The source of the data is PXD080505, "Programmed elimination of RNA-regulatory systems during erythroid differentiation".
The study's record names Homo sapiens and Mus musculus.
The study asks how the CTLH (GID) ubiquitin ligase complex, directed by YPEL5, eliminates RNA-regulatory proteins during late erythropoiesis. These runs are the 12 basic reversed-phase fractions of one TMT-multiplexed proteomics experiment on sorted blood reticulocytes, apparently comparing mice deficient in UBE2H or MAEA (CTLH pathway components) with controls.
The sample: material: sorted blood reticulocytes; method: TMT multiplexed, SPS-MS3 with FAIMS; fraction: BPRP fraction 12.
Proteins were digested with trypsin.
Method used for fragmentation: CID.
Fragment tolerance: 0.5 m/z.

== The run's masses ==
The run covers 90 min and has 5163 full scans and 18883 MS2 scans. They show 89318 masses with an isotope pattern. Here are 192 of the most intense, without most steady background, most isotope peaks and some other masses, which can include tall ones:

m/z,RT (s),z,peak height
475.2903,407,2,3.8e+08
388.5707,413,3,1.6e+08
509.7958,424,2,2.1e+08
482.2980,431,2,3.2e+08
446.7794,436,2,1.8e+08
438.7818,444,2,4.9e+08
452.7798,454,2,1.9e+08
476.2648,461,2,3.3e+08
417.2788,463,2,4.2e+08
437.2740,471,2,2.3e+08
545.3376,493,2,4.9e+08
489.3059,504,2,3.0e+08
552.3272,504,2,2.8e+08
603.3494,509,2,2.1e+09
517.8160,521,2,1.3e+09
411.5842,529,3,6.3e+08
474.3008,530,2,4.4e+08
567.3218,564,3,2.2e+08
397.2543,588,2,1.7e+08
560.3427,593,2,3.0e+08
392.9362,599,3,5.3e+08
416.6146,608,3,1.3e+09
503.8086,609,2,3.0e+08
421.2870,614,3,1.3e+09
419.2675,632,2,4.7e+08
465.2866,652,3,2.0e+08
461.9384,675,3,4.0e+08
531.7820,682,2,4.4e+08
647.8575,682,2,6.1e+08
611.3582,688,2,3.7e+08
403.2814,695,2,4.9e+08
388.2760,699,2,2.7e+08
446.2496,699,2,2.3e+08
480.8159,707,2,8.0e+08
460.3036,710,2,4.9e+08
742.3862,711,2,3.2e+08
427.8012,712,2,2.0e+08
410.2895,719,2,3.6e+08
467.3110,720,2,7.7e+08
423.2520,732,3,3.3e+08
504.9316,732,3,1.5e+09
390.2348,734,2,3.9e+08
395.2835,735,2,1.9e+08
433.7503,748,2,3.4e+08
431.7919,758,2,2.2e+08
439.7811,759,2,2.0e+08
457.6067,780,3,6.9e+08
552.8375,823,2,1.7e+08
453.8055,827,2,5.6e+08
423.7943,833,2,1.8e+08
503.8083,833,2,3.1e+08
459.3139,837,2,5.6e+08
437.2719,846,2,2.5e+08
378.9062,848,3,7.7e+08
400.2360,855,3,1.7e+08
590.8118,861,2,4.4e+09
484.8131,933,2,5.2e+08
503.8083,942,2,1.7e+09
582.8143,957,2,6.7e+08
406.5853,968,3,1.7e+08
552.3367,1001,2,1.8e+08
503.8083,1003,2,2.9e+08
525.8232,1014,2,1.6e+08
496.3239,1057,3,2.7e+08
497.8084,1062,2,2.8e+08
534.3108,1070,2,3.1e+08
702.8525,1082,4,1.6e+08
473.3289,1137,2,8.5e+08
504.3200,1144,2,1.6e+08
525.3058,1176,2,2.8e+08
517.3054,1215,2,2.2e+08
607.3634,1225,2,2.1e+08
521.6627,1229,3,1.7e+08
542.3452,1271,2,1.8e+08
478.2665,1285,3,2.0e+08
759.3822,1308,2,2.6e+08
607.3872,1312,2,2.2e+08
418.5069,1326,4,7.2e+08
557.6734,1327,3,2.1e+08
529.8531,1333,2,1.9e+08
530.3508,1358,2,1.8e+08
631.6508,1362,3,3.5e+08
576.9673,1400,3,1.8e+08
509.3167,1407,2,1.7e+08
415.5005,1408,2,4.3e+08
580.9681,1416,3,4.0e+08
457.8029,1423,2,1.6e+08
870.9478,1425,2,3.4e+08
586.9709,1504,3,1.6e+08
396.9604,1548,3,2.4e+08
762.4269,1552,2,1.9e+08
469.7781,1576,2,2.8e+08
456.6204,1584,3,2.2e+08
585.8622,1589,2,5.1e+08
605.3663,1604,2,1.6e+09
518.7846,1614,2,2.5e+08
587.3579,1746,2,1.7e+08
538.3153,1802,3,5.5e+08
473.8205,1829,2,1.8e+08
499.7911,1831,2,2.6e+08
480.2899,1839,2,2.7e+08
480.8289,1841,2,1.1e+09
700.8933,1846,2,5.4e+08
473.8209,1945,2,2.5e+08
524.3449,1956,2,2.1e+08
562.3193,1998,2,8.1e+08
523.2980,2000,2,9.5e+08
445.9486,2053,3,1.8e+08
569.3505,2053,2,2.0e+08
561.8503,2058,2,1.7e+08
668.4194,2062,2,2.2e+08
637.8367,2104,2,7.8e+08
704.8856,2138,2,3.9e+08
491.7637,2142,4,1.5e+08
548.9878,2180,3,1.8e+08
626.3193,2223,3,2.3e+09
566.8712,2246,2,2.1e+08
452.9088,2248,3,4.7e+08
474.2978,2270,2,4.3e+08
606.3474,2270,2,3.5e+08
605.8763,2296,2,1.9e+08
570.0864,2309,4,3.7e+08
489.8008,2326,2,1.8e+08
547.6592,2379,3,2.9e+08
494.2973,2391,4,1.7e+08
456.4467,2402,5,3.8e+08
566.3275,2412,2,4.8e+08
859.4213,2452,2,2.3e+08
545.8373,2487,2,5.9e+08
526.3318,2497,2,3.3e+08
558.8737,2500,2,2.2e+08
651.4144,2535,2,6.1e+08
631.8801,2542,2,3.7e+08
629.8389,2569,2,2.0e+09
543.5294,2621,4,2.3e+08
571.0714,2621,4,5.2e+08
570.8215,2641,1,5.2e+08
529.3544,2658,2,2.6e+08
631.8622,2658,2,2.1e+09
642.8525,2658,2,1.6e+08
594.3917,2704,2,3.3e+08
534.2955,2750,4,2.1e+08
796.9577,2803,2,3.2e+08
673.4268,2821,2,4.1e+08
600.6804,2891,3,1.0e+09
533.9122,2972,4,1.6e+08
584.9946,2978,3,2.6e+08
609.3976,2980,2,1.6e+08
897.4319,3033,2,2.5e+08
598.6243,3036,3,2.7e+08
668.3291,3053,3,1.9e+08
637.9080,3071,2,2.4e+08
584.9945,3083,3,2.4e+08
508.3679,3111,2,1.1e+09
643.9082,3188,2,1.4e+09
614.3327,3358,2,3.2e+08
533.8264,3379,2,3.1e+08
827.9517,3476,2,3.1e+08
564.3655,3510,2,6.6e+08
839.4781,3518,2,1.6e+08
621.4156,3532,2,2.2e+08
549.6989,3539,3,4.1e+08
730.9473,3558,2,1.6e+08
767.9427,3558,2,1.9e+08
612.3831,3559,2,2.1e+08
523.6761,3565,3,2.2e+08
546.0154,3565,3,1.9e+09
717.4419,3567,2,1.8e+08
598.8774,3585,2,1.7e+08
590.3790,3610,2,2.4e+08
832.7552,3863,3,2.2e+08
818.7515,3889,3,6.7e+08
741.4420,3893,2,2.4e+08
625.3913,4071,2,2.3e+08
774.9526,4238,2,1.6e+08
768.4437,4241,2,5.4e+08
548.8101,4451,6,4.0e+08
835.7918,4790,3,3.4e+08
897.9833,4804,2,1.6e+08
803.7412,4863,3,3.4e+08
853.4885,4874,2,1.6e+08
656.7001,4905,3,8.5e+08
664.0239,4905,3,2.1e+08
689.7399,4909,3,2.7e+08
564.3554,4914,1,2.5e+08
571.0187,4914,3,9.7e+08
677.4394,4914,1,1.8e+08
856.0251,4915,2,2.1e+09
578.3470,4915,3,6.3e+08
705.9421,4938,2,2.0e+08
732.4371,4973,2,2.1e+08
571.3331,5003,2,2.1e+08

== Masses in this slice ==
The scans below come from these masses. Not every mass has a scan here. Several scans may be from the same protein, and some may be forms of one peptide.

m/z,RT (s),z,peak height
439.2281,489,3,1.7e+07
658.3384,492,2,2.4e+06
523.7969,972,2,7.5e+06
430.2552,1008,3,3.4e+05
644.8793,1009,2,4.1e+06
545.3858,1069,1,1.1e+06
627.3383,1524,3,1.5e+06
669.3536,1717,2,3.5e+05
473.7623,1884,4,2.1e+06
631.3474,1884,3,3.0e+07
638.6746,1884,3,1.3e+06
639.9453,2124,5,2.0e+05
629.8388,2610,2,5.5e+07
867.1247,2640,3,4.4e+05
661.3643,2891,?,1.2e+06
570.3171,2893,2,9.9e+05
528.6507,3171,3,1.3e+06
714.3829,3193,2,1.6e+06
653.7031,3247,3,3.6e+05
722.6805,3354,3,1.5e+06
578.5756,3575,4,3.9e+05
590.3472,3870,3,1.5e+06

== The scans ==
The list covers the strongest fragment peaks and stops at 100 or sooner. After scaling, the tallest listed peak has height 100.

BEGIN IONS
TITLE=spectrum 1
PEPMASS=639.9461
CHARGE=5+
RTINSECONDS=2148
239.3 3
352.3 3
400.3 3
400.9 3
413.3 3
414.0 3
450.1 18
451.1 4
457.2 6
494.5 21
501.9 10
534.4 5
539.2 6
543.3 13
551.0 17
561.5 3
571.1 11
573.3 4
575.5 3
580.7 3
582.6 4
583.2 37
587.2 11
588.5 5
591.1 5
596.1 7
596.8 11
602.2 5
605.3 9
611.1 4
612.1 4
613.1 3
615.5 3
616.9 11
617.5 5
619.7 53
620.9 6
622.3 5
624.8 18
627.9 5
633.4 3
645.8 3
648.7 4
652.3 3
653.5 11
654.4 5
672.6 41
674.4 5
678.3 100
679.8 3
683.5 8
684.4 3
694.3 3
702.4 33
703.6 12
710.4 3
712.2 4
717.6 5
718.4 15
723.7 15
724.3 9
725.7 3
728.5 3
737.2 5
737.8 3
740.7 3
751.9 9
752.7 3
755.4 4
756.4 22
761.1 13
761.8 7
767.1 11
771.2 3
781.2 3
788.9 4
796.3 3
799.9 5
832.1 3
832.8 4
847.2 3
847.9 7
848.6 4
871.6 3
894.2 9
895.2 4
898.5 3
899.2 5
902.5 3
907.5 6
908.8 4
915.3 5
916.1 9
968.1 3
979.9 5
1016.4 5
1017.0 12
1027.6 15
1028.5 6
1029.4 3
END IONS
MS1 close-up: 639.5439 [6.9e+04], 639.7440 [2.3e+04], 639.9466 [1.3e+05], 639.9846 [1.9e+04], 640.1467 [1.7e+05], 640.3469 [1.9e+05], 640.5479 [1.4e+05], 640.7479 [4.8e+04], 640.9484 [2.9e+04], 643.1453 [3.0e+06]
Fragment assignments: [(573.3, "y5"), (494.5, "y7^2"), (551.0, "y8^2"), (619.7, "y9^2"), (751.9, "y11^2"), (596.8, "y15^3"), (1017.0, "y17^2"), (678.3, "y17^3"), (767.1, "y19^3"), (702.4, "b5"), (898.5, "b7"), (1027.6, "b8"), (583.2, "b9^2"), (916.1, "b16^2"), (756.4, "b20^3"), (1028.5, "b8 M+1")]
Hits:
* [+229.1629]-GVAMNPVEHPFGGGNHQHIGK[+229.1629]PSTIR [0.99]
Protein: Large ribosomal subunit protein uL2 (Rpl8, P62918)

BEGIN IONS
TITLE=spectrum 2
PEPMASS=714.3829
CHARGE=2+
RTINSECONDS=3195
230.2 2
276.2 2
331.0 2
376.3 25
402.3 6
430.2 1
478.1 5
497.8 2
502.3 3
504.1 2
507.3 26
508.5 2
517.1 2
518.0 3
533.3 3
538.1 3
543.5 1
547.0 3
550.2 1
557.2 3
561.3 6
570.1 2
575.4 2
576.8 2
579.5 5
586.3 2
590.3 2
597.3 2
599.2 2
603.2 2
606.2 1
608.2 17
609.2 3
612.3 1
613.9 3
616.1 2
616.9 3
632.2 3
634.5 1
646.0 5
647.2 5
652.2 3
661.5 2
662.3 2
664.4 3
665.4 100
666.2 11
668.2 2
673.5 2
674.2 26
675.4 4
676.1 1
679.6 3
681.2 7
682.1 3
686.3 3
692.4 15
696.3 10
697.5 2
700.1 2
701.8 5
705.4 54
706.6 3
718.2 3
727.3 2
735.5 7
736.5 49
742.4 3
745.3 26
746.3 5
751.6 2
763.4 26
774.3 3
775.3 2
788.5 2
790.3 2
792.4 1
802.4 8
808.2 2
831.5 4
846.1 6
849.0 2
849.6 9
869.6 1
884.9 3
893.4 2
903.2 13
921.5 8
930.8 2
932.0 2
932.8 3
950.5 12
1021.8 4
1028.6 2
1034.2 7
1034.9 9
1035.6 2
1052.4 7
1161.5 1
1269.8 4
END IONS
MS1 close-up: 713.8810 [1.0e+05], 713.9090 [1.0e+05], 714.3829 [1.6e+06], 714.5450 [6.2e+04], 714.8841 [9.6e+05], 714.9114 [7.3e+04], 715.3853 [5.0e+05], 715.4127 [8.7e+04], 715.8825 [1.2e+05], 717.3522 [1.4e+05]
Fragment assignments: [(376.3, "y1"), (507.3, "y2"), (608.2, "y3"), (665.4, "y4"), (736.5, "y5"), (849.6, "y6"), (950.5, "y7"), (547.0, "y9^2"), (692.4, "b7"), (763.4, "b8"), (921.5, "b10"), (1052.4, "b11"), (590.3, "y3-H2O"), (831.5, "y6-H2O"), (561.3, "b6-H2O"), (674.2, "b7-H2O"), (745.3, "b8-H2O"), (802.4, "b9-H2O"), (664.4, "a7"), (705.4, "precursor-H2O^2"), (508.5, "y2 M+1"), (609.2, "y3 M+1"), (675.4, "b7-H2O M+1"), (746.3, "b8-H2O M+1")]
Hits:
* FGMAATLAGTMK[+229.1629] [0.99]
Protein: Very long-chain specific acyl-CoA dehydrogenase, mitochondrial (Acadvl, P50544)

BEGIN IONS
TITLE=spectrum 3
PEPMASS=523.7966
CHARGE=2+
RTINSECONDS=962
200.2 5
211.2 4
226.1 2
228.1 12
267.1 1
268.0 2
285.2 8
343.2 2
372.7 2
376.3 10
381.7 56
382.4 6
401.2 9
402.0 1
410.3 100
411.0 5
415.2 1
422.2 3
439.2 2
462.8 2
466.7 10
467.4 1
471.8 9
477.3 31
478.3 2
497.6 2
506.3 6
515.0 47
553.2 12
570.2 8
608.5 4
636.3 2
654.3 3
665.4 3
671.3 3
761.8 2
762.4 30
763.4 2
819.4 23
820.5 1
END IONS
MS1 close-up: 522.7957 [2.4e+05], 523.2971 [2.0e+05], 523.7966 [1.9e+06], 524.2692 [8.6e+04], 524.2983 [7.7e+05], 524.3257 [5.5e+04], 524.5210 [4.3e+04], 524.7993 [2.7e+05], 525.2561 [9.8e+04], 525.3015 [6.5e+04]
Fragment assignments: [(376.3, "y1"), (477.3, "y2"), (608.5, "y3"), (665.4, "y4"), (762.4, "y5"), (381.7, "y5^2"), (819.4, "y6"), (410.3, "y6^2"), (466.7, "y7^2"), (228.1, "b2"), (285.2, "b3"), (439.2, "b5"), (570.2, "b6"), (671.3, "b7"), (372.7, "y5-H2O^2"), (401.2, "y6-H2O^2"), (211.2, "b2-NH3"), (268.0, "b3-NH3"), (422.2, "b5-NH3"), (553.2, "b6-NH3"), (654.3, "b7-NH3"), (200.2, "a2"), (515.0, "precursor-H2O^2"), (478.3, "y2 M+1"), (763.4, "y5 M+1"), (820.5, "y6 M+1")]
Hits:
* NLGPGMTK[+229.1629] [0.99]
Protein: Vinculin (Vcl, Q64727)

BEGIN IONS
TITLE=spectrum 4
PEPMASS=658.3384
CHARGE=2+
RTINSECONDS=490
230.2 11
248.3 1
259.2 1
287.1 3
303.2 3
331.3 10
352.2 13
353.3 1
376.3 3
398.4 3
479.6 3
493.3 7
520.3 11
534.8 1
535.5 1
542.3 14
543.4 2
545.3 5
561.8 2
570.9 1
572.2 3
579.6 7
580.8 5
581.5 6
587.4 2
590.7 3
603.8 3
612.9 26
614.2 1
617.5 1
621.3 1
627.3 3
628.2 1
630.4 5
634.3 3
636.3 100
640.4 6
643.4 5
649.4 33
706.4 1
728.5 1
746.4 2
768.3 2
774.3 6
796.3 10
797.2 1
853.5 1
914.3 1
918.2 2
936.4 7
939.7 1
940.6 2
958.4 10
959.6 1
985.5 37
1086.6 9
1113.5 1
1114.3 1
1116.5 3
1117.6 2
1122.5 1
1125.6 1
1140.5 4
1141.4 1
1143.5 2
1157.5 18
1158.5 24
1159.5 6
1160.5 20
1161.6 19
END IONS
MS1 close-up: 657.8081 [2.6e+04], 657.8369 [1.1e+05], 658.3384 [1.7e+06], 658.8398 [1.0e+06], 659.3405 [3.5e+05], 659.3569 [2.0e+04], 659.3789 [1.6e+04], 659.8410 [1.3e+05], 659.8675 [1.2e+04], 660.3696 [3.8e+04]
Fragment assignments: [(376.3, "y1"), (520.3, "y3"), (985.5, "y7"), (493.3, "y7^2"), (331.3, "b1"), (796.3, "b5"), (627.3, "b4-H2O"), (303.2, "a1"), (649.4, "precursor-H2O^2"), (797.2, "b5 M+1")]
Hits:
* [+229.1629]-TPC[+57.0215]GEGSK[+229.1629] and a sodium ion in place of a proton (+21.982 Da), position not fixed by the fragments [0.90]
Protein: Small ribosomal subunit protein uS10 (Rps20, P60867)

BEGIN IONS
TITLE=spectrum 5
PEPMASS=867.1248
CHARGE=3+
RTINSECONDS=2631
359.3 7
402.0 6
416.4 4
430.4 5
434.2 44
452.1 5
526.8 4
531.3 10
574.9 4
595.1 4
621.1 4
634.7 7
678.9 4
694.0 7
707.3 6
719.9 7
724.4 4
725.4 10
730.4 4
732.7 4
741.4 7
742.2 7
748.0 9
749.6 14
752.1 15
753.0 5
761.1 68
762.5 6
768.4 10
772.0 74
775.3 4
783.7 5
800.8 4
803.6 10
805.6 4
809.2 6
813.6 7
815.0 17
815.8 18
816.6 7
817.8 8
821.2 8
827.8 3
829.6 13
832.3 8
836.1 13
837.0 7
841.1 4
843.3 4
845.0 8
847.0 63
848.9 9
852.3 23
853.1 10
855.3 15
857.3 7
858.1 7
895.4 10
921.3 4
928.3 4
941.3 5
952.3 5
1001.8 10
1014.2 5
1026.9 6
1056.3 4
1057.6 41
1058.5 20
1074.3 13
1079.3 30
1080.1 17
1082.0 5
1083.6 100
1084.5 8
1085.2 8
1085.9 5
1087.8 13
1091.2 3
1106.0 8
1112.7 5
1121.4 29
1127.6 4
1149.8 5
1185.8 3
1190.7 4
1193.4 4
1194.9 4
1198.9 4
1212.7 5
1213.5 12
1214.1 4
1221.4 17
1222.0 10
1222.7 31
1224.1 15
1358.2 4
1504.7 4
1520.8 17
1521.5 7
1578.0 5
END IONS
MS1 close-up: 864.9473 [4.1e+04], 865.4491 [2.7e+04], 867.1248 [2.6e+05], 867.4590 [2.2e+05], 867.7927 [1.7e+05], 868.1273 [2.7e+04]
Fragment assignments: [(434.2, "y4"), (772.0, "y12^2"), (1121.4, "y19^2"), (359.3, "b1"), (531.3, "b3"), (730.4, "b5"), (1057.6, "b8"), (821.2, "b11^2"), (928.3, "b13^2"), (1083.6, "b16^2"), (1213.5, "b19^2"), (829.6, "b6 or y13^2"), (1058.5, "b8 M+1")]
Hits:
* [+229.1629]-EATQAVLDK[+229.1629]PETLSSDASTR plus a sodium ion in place of a proton (+21.982 Da), site not determined [0.90]
Protein: Very long-chain specific acyl-CoA dehydrogenase, mitochondrial (Acadvl, P50544)

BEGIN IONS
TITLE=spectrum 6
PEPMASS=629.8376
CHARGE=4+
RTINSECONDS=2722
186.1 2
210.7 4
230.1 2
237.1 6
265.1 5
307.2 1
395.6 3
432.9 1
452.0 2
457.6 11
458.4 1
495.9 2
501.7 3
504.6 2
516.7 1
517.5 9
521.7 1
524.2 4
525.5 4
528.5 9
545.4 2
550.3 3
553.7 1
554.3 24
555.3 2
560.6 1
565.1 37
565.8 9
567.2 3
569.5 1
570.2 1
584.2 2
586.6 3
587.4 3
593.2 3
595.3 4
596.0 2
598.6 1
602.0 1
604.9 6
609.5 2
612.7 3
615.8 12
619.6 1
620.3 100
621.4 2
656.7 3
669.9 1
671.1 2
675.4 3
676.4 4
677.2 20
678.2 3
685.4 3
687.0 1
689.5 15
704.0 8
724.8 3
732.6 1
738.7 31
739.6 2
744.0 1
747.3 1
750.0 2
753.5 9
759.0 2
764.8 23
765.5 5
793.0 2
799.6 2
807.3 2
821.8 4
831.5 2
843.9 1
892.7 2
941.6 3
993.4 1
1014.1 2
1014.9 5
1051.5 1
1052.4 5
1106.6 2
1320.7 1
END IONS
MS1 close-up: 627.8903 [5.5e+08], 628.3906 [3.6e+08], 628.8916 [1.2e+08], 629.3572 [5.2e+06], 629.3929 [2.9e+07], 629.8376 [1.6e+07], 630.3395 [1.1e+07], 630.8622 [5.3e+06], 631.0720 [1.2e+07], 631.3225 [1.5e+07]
Fragment assignments: no assignments
Hits: not identified

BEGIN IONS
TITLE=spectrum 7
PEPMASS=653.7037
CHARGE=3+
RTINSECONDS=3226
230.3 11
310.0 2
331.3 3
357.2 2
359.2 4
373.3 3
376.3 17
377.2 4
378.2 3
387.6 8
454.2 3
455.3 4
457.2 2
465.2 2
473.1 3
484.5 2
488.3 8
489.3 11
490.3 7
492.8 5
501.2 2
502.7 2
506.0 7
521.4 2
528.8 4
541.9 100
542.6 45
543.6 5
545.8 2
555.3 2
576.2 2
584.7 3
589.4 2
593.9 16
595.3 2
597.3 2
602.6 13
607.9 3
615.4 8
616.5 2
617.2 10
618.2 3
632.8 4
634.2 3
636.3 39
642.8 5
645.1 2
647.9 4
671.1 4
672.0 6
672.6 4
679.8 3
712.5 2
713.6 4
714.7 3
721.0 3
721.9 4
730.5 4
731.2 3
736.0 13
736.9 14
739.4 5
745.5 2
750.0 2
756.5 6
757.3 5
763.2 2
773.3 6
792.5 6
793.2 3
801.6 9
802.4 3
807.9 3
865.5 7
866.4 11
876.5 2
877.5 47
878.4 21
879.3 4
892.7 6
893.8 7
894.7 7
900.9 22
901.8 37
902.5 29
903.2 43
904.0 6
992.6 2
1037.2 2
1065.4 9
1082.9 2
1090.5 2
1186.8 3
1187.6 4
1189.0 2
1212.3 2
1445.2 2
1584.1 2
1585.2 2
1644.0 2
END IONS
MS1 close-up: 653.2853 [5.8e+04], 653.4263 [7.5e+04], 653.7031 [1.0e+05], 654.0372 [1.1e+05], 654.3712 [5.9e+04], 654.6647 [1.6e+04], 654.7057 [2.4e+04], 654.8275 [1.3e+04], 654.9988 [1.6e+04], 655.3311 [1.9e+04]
Fragment assignments: [(376.3, "y1"), (489.3, "y2"), (602.6, "y3"), (730.5, "y4"), (877.5, "y5"), (992.6, "y6"), (1186.8, "y8"), (593.9, "y8^2"), (672.0, "y9^2"), (488.3, "b2"), (617.2, "b3"), (773.3, "b4"), (541.9, "b7^2"), (615.4, "b8^2"), (736.0, "b10^2"), (712.5, "y4-H2O"), (331.3, "a1"), (589.4, "a3"), (377.2, "y1 M+1"), (618.2, "b3 M+1"), (878.4, "y5 M+1")]
Hits:
* [+229.1629]-EEERPPDFQLLK[+229.1629] [0.99]
Protein: Putative RNA polymerase II subunit B1 CTD phosphatase Rpap2 (Rpap2, Q8VC34)

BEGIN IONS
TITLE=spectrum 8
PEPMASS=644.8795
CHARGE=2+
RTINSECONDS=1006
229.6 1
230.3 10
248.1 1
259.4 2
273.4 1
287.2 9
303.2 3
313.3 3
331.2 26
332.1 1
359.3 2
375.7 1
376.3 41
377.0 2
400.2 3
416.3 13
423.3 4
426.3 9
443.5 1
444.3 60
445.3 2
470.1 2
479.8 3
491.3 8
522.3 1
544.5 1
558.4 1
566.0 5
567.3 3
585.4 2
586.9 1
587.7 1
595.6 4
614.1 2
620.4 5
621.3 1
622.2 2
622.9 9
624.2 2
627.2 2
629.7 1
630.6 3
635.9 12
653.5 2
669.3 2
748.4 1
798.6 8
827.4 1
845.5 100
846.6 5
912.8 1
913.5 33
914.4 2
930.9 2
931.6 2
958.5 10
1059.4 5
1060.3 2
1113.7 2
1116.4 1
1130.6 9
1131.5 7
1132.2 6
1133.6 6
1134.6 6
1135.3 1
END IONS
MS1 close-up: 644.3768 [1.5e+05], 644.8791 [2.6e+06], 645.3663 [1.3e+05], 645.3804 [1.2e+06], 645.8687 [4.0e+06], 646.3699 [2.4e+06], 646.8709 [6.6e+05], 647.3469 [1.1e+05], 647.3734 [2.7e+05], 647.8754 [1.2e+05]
Fragment assignments: [(376.3, "y1"), (491.3, "y2"), (620.4, "y3"), (845.5, "y5"), (423.3, "y5^2"), (958.5, "y6"), (479.8, "y6^2"), (331.2, "b1"), (444.3, "b2"), (669.3, "b4"), (913.5, "b6"), (426.3, "b2-H2O"), (303.2, "a1"), (416.3, "a2"), (635.9, "precursor-H2O^2"), (445.3, "b2 M+1"), (621.3, "y3 M+1"), (846.6, "y5 M+1"), (914.4, "b6 M+1")]
Hits:
* [+229.1629]-TIPQEDK[+229.1629] [0.99]
Protein: Ribose-phosphate pyrophosphokinase 1 (Prps1, Q9D7G0) (or a close relative)

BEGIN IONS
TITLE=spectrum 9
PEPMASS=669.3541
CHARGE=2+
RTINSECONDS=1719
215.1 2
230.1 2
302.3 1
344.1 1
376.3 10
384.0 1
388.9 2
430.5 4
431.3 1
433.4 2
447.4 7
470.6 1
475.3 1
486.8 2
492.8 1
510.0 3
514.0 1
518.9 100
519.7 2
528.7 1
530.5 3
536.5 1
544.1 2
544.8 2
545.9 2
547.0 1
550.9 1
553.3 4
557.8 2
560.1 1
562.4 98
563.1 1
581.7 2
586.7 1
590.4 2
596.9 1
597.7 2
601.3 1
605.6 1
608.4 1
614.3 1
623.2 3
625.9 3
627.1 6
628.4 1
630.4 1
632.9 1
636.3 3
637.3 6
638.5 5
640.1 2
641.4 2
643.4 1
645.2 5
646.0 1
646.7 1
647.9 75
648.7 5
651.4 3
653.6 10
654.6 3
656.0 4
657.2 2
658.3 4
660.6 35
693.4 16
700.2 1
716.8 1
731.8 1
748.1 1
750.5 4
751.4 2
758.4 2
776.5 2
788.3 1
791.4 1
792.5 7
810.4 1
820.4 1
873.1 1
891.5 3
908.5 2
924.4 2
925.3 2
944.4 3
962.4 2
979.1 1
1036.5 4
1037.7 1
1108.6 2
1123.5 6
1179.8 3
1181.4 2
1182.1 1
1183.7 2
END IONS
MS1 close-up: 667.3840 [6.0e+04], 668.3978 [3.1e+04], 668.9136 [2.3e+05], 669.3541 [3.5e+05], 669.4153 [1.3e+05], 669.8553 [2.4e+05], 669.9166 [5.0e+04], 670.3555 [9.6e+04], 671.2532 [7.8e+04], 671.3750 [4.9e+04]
Fragment assignments: [(376.3, "y1"), (447.4, "y2"), (562.4, "y3"), (693.4, "y4"), (792.5, "y5"), (1036.5, "y7"), (518.9, "y7^2"), (1123.5, "y8"), (645.2, "b6"), (891.5, "b8"), (758.4, "b7-H2O"), (944.4, "b9-H2O"), (660.6, "precursor-H2O^2"), (1037.7, "y7 M+1")]
Hits:
* TISPM[+15.9949]VMDAK[+229.1629] [0.99]
Protein: Vinculin (Vcl, Q64727)

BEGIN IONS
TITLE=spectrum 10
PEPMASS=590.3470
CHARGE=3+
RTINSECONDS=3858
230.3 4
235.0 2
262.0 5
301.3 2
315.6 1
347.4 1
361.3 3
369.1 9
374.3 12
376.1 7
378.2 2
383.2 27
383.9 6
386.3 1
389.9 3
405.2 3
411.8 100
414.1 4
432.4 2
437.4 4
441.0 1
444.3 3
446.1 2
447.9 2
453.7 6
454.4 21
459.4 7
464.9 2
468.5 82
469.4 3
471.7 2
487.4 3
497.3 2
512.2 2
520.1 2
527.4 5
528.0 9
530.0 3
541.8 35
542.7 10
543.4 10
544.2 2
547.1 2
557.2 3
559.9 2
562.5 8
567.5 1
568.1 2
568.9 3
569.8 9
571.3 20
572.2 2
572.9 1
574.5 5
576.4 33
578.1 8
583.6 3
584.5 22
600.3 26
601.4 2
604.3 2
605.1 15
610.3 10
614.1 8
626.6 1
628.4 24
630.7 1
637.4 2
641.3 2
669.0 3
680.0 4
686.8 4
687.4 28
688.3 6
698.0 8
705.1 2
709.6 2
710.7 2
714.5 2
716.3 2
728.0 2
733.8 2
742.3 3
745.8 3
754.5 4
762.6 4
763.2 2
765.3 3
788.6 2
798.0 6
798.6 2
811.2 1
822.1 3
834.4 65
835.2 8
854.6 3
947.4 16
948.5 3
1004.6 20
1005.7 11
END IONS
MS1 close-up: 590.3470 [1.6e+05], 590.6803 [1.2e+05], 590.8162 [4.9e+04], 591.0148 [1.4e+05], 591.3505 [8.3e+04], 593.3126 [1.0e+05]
Fragment assignments: [(543.4, "y5"), (600.3, "y6"), (687.4, "y7"), (834.4, "y8"), (947.4, "y9"), (1004.6, "y10"), (571.3, "y11^2"), (527.4, "b3"), (628.4, "b4"), (383.2, "b5^2"), (411.8, "b6^2"), (468.5, "b7^2"), (541.8, "b8^2"), (614.1, "b10^2"), (698.0, "b12^2"), (754.5, "b13^2"), (798.0, "b14^2"), (576.4, "b9-H2O^2"), (605.1, "b10-H2O^2"), (584.5, "precursor-H2O^3"), (544.2, "y5 M+1"), (601.4, "y6 M+1"), (688.3, "y7 M+1"), (948.5, "y9 M+1"), (1005.7, "y10 M+1")]
Hits:
* [+229.1629]-AILTHGIFSGPAISR [0.99]
Protein: Ribose-phosphate pyrophosphokinase 1 (Prps1, Q9D7G0) (or a close relative)

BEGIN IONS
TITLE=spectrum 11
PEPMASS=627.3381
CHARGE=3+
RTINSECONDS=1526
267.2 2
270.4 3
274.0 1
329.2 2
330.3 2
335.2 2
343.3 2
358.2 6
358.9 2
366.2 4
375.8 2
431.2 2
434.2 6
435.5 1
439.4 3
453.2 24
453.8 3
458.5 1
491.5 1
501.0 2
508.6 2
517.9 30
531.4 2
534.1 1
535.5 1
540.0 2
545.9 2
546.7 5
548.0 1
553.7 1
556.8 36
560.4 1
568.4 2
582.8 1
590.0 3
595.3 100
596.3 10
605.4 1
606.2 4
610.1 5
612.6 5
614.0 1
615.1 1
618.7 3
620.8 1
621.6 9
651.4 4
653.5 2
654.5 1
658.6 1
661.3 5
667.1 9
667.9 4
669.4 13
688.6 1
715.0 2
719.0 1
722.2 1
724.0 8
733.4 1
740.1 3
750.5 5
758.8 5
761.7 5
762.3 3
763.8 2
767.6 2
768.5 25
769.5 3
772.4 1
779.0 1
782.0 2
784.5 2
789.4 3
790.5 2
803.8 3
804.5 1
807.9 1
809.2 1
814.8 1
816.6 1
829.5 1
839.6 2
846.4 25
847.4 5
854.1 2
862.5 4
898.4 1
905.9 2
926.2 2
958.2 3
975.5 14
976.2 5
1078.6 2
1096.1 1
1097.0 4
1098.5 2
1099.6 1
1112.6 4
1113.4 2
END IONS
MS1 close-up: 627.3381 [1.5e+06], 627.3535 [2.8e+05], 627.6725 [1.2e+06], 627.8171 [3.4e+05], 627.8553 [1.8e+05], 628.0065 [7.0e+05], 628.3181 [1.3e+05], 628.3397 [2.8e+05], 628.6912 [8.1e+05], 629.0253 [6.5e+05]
Fragment assignments: [(434.2, "y3"), (661.3, "y5"), (789.4, "y6"), (846.4, "y7"), (975.5, "y8"), (1112.6, "y9"), (556.8, "y9^2"), (606.2, "y10^2"), (358.2, "b1"), (568.4, "b3"), (669.4, "b4"), (768.5, "b5"), (453.2, "b6^2"), (517.9, "b7^2"), (667.1, "b10^2"), (724.0, "b11^2"), (651.4, "b4-H2O"), (750.5, "b5-H2O"), (621.6, "precursor-H2O^3"), (769.5, "b5 M+1"), (847.4, "y7 M+1")]
Hits:
* [+229.1629]-QPITVHEGQNIC[+57.0215]VR [0.99]
Protein: Protein arginine N-methyltransferase 5 (Prmt5, Q8CIG8)

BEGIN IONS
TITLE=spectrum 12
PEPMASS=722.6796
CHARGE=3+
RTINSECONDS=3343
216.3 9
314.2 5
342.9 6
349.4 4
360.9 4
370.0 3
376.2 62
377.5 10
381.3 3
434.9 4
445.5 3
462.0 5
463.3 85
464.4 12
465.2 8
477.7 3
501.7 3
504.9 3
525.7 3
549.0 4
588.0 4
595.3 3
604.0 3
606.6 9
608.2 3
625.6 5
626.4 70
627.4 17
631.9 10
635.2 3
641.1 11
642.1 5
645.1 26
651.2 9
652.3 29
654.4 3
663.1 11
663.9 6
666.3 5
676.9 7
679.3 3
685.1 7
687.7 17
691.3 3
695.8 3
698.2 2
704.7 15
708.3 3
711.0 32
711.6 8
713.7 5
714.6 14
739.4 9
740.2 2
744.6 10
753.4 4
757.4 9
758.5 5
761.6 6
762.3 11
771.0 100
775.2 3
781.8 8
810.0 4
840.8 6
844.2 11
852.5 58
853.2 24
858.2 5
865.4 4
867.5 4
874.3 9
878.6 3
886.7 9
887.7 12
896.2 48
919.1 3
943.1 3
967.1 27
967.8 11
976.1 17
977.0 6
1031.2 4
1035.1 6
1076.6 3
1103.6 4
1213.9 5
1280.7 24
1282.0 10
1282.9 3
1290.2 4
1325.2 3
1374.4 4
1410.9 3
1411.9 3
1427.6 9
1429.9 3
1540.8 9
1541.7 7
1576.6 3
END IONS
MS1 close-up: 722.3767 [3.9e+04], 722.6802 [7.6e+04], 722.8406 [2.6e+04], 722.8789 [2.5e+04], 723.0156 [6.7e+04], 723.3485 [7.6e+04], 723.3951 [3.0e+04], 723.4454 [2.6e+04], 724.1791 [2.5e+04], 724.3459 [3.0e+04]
Fragment assignments: [(376.2, "y1"), (463.3, "y2"), (626.4, "y3"), (739.4, "y4"), (976.1, "y15^2"), (216.3, "b2"), (757.4, "b7"), (858.2, "b8"), (1280.7, "b12"), (641.1, "b12^2"), (1427.6, "b13"), (714.6, "b13^2"), (1540.8, "b14"), (771.0, "b14^2"), (852.5, "b15^2"), (896.2, "b16^2"), (967.1, "y15-H2O^2"), (631.9, "b12-H2O^2"), (886.7, "y5 or b16-H2O^2"), (464.4, "y2 M+1"), (627.4, "y3 M+1"), (758.5, "b7 M+1"), (1541.7, "b14 M+1")]
Hits:
* NTPPTMDTDGSYFLYSK[+229.1629] [0.99]

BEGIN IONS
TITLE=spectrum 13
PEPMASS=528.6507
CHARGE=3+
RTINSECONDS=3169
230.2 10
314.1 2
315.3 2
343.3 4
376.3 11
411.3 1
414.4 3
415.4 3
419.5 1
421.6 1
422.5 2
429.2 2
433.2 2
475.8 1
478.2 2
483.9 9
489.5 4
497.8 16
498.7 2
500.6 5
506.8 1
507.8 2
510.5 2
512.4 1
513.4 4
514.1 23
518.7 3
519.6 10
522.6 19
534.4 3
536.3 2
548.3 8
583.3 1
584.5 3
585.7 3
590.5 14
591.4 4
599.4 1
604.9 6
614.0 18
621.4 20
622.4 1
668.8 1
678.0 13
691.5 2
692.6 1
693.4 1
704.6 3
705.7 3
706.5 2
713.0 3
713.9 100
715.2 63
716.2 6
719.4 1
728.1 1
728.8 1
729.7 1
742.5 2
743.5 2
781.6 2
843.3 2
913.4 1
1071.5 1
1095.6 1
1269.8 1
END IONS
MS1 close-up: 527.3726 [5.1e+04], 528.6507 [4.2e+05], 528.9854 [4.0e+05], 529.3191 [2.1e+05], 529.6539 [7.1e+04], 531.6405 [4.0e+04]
Fragment assignments: [(376.3, "y1"), (489.5, "y2"), (590.5, "y3"), (585.7, "y9^2"), (621.4, "y10^2"), (343.3, "b1"), (414.4, "b2"), (513.4, "b3"), (584.5, "b4"), (742.5, "b6"), (497.8, "b8^2"), (1095.6, "b9"), (548.3, "b9^2"), (604.9, "b10^2"), (522.6, "precursor-H2O^3"), (591.4, "y3 M+1")]
Hits:
* [+229.1629]-LAVASATETLK[+229.1629] with a sodium ion in place of a proton (+21.982 Da) (unlocalised) [0.90]
Protein: DnaJ heat shock protein family (Hsp40) member C13 (Dnajc13, D4AFX7)

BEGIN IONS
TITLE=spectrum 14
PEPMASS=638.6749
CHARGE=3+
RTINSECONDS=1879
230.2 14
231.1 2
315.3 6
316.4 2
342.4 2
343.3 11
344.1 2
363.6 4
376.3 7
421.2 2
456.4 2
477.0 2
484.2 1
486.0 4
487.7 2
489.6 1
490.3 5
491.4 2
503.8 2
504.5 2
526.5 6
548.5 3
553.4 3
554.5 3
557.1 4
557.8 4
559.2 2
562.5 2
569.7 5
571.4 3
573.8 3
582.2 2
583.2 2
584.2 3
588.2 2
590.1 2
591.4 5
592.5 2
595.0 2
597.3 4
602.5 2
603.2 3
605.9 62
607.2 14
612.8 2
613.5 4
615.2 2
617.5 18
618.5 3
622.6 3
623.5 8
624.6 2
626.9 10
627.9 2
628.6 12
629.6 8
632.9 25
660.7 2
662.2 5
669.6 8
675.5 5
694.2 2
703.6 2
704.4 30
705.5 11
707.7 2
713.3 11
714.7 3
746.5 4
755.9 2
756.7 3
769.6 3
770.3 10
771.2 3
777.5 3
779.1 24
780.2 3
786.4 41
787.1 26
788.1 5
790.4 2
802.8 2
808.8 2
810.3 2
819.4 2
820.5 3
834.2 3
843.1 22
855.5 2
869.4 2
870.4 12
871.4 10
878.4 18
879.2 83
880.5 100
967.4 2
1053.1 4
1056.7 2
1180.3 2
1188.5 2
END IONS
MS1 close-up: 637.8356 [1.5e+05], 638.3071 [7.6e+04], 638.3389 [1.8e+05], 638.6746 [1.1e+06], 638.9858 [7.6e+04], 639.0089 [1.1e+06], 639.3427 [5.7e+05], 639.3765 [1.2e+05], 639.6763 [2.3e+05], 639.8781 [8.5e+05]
Fragment assignments: no assignments
Hits: no confident match

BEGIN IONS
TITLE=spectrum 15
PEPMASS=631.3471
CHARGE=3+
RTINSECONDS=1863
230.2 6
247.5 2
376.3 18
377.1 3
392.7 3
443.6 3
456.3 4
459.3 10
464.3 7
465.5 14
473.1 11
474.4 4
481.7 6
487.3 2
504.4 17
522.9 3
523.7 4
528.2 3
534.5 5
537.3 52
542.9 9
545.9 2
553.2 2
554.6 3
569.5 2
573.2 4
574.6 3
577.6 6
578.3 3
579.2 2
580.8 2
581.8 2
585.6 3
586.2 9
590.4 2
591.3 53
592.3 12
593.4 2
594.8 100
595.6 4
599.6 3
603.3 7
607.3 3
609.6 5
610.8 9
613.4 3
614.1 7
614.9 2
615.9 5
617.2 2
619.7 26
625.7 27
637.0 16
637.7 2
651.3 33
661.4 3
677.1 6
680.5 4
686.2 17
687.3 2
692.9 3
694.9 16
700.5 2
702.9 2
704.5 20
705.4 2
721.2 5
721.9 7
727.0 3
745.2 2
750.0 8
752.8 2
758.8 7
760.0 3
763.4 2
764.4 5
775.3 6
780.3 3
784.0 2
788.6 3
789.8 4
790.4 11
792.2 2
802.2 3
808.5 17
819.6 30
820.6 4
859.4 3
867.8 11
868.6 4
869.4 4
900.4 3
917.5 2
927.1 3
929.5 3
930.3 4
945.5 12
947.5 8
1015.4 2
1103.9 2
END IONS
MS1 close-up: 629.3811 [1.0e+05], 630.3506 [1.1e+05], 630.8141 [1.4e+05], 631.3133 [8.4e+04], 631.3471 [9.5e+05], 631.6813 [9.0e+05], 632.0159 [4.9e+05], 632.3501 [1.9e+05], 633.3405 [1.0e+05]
Fragment assignments: [(376.3, "y1"), (504.4, "y2"), (591.3, "y3"), (704.5, "y4"), (819.6, "y5"), (947.5, "y6"), (474.4, "y6^2"), (542.9, "y7^2"), (808.5, "b6"), (945.5, "b7"), (473.1, "b7^2"), (537.3, "b8^2"), (594.8, "b9^2"), (651.3, "b10^2"), (694.9, "b11^2"), (487.3, "y2-NH3"), (465.5, "y6-H2O^2"), (790.4, "b6-H2O"), (625.7, "precursor-H2O^3"), (592.3, "y3 M+1"), (705.4, "y4 M+1"), (820.6, "y5 M+1")]
Hits:
* [+229.1629]-IFSGSSHQDLSQK[+229.1629] [0.90]
* [+229.1629]-LFSGSSHQDLSQK[+229.1629] [0.10]
I/L variants: identical fragment masses.
Protein: Ribose-phosphate pyrophosphokinase 1 (Prps1, Q9D7G0) (or a close relative)

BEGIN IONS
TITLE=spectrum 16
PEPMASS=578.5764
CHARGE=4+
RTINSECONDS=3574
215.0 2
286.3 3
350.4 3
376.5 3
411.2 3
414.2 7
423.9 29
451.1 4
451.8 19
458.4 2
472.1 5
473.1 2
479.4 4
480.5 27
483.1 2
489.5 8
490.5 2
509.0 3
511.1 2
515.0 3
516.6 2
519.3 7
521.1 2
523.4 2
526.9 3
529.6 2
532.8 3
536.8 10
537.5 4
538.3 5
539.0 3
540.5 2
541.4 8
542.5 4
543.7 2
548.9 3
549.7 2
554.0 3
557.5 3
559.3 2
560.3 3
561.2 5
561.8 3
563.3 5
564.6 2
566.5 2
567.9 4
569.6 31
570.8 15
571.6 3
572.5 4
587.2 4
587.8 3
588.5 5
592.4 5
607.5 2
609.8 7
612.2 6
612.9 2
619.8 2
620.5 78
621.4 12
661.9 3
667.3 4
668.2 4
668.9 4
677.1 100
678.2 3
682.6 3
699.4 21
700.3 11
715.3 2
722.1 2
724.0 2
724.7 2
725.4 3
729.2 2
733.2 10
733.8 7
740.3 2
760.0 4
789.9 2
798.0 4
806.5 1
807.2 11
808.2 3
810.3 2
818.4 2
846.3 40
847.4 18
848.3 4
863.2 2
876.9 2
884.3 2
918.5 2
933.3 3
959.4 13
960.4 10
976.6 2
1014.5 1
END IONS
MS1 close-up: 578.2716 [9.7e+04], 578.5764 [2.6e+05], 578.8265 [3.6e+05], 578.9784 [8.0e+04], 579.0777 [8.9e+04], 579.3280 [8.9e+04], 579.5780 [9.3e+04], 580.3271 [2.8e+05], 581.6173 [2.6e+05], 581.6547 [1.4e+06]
Fragment assignments: [(592.4, "y3"), (541.4, "y7^2"), (569.6, "y8^2"), (620.5, "y9^2"), (677.1, "y10^2"), (451.8, "y10^3"), (733.2, "y11^2"), (489.5, "y11^3"), (807.2, "y12^2"), (472.1, "b2"), (699.4, "b4"), (846.3, "b5"), (423.9, "b5^2"), (959.4, "b6"), (480.5, "b6^2"), (536.8, "b7^2"), (473.1, "b2 M+1"), (700.3, "b4 M+1"), (847.4, "b5 M+1")]
Hits:
* [+229.1629]-LEVQFIITGTNHHSEK[+229.1629] [0.99]
Protein: Protein arginine N-methyltransferase 5 (Prmt5, Q8CIG8)

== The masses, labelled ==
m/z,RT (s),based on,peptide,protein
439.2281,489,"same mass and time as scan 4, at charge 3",[+229.1629]-TPC[+57.0215]GEGSK[+229.1629] with a sodium ion in place of a proton (+21.982 Da) (unlocalised),Rps20
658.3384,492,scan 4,[+229.1629]-TPC[+57.0215]GEGSK[+229.1629] with a sodium ion in place of a proton (+21.982 Da); the site is not settled,Rps20
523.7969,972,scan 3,NLGPGMTK[+229.1629],Vcl
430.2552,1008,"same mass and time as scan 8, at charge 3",[+229.1629]-TIPQEDK[+229.1629],Prps1 (or a close relative)
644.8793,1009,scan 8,[+229.1629]-TIPQEDK[+229.1629],Prps1 (or a close relative)
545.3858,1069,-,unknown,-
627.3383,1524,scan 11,[+229.1629]-QPITVHEGQNIC[+57.0215]VR,Prmt5
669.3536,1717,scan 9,TISPM[+15.9949]VMDAK[+229.1629],Vcl
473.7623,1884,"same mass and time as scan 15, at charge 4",[+229.1629]-IFSGSSHQDLSQK[+229.1629],Prps1 (or a close relative)
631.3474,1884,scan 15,[+229.1629]-IFSGSSHQDLSQK[+229.1629],Prps1 (or a close relative)
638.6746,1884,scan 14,unknown,-
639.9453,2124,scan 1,[+229.1629]-GVAMNPVEHPFGGGNHQHIGK[+229.1629]PSTIR,Rpl8
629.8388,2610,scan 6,unknown,-
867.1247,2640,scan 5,"[+229.1629]-EATQAVLDK[+229.1629]PETLSSDASTR, carrying a sodium ion in place of a proton (+21.982 Da) at an undetermined site",Acadvl
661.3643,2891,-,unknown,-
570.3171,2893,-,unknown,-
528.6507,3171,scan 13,"[+229.1629]-LAVASATETLK[+229.1629], carrying a sodium ion in place of a proton (+21.982 Da) at an undetermined site",Dnajc13
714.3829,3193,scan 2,FGMAATLAGTMK[+229.1629],Acadvl
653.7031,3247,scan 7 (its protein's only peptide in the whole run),[+229.1629]-EEERPPDFQLLK[+229.1629],Rpap2 (rests on one peptide)
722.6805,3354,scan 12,NTPPTMDTDGSYFLYSK[+229.1629],-
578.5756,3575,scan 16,[+229.1629]-LEVQFIITGTNHHSEK[+229.1629],Prmt5
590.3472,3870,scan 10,[+229.1629]-AILTHGIFSGPAISR,Prps1 (or a close relative)

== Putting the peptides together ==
- Scans 2 and 5: 2 peptides of Very long-chain specific acyl-CoA dehydrogenase, mitochondrial (Acadvl, P50544). These scans cover residues 44-63 and 343-354 of its 656 residues.
- Scans 3 and 9: 2 peptides of Vinculin (Vcl, Q64727). These scans cover residues 163-170 and 793-802 of its 1066 residues.
- Scans 8, 10 and 15: 3 peptides of Ribose-phosphate pyrophosphokinase 1 (Prps1, Q9D7G0). These scans cover residues 6-18, 246-260 and 274-280 of its 318 residues. Each could also come from a close relative.
- Scans 11 and 16: 2 peptides of Protein arginine N-methyltransferase 5 (Prmt5, Q8CIG8). These scans cover residues 260-275 and 588-601 of its 637 residues.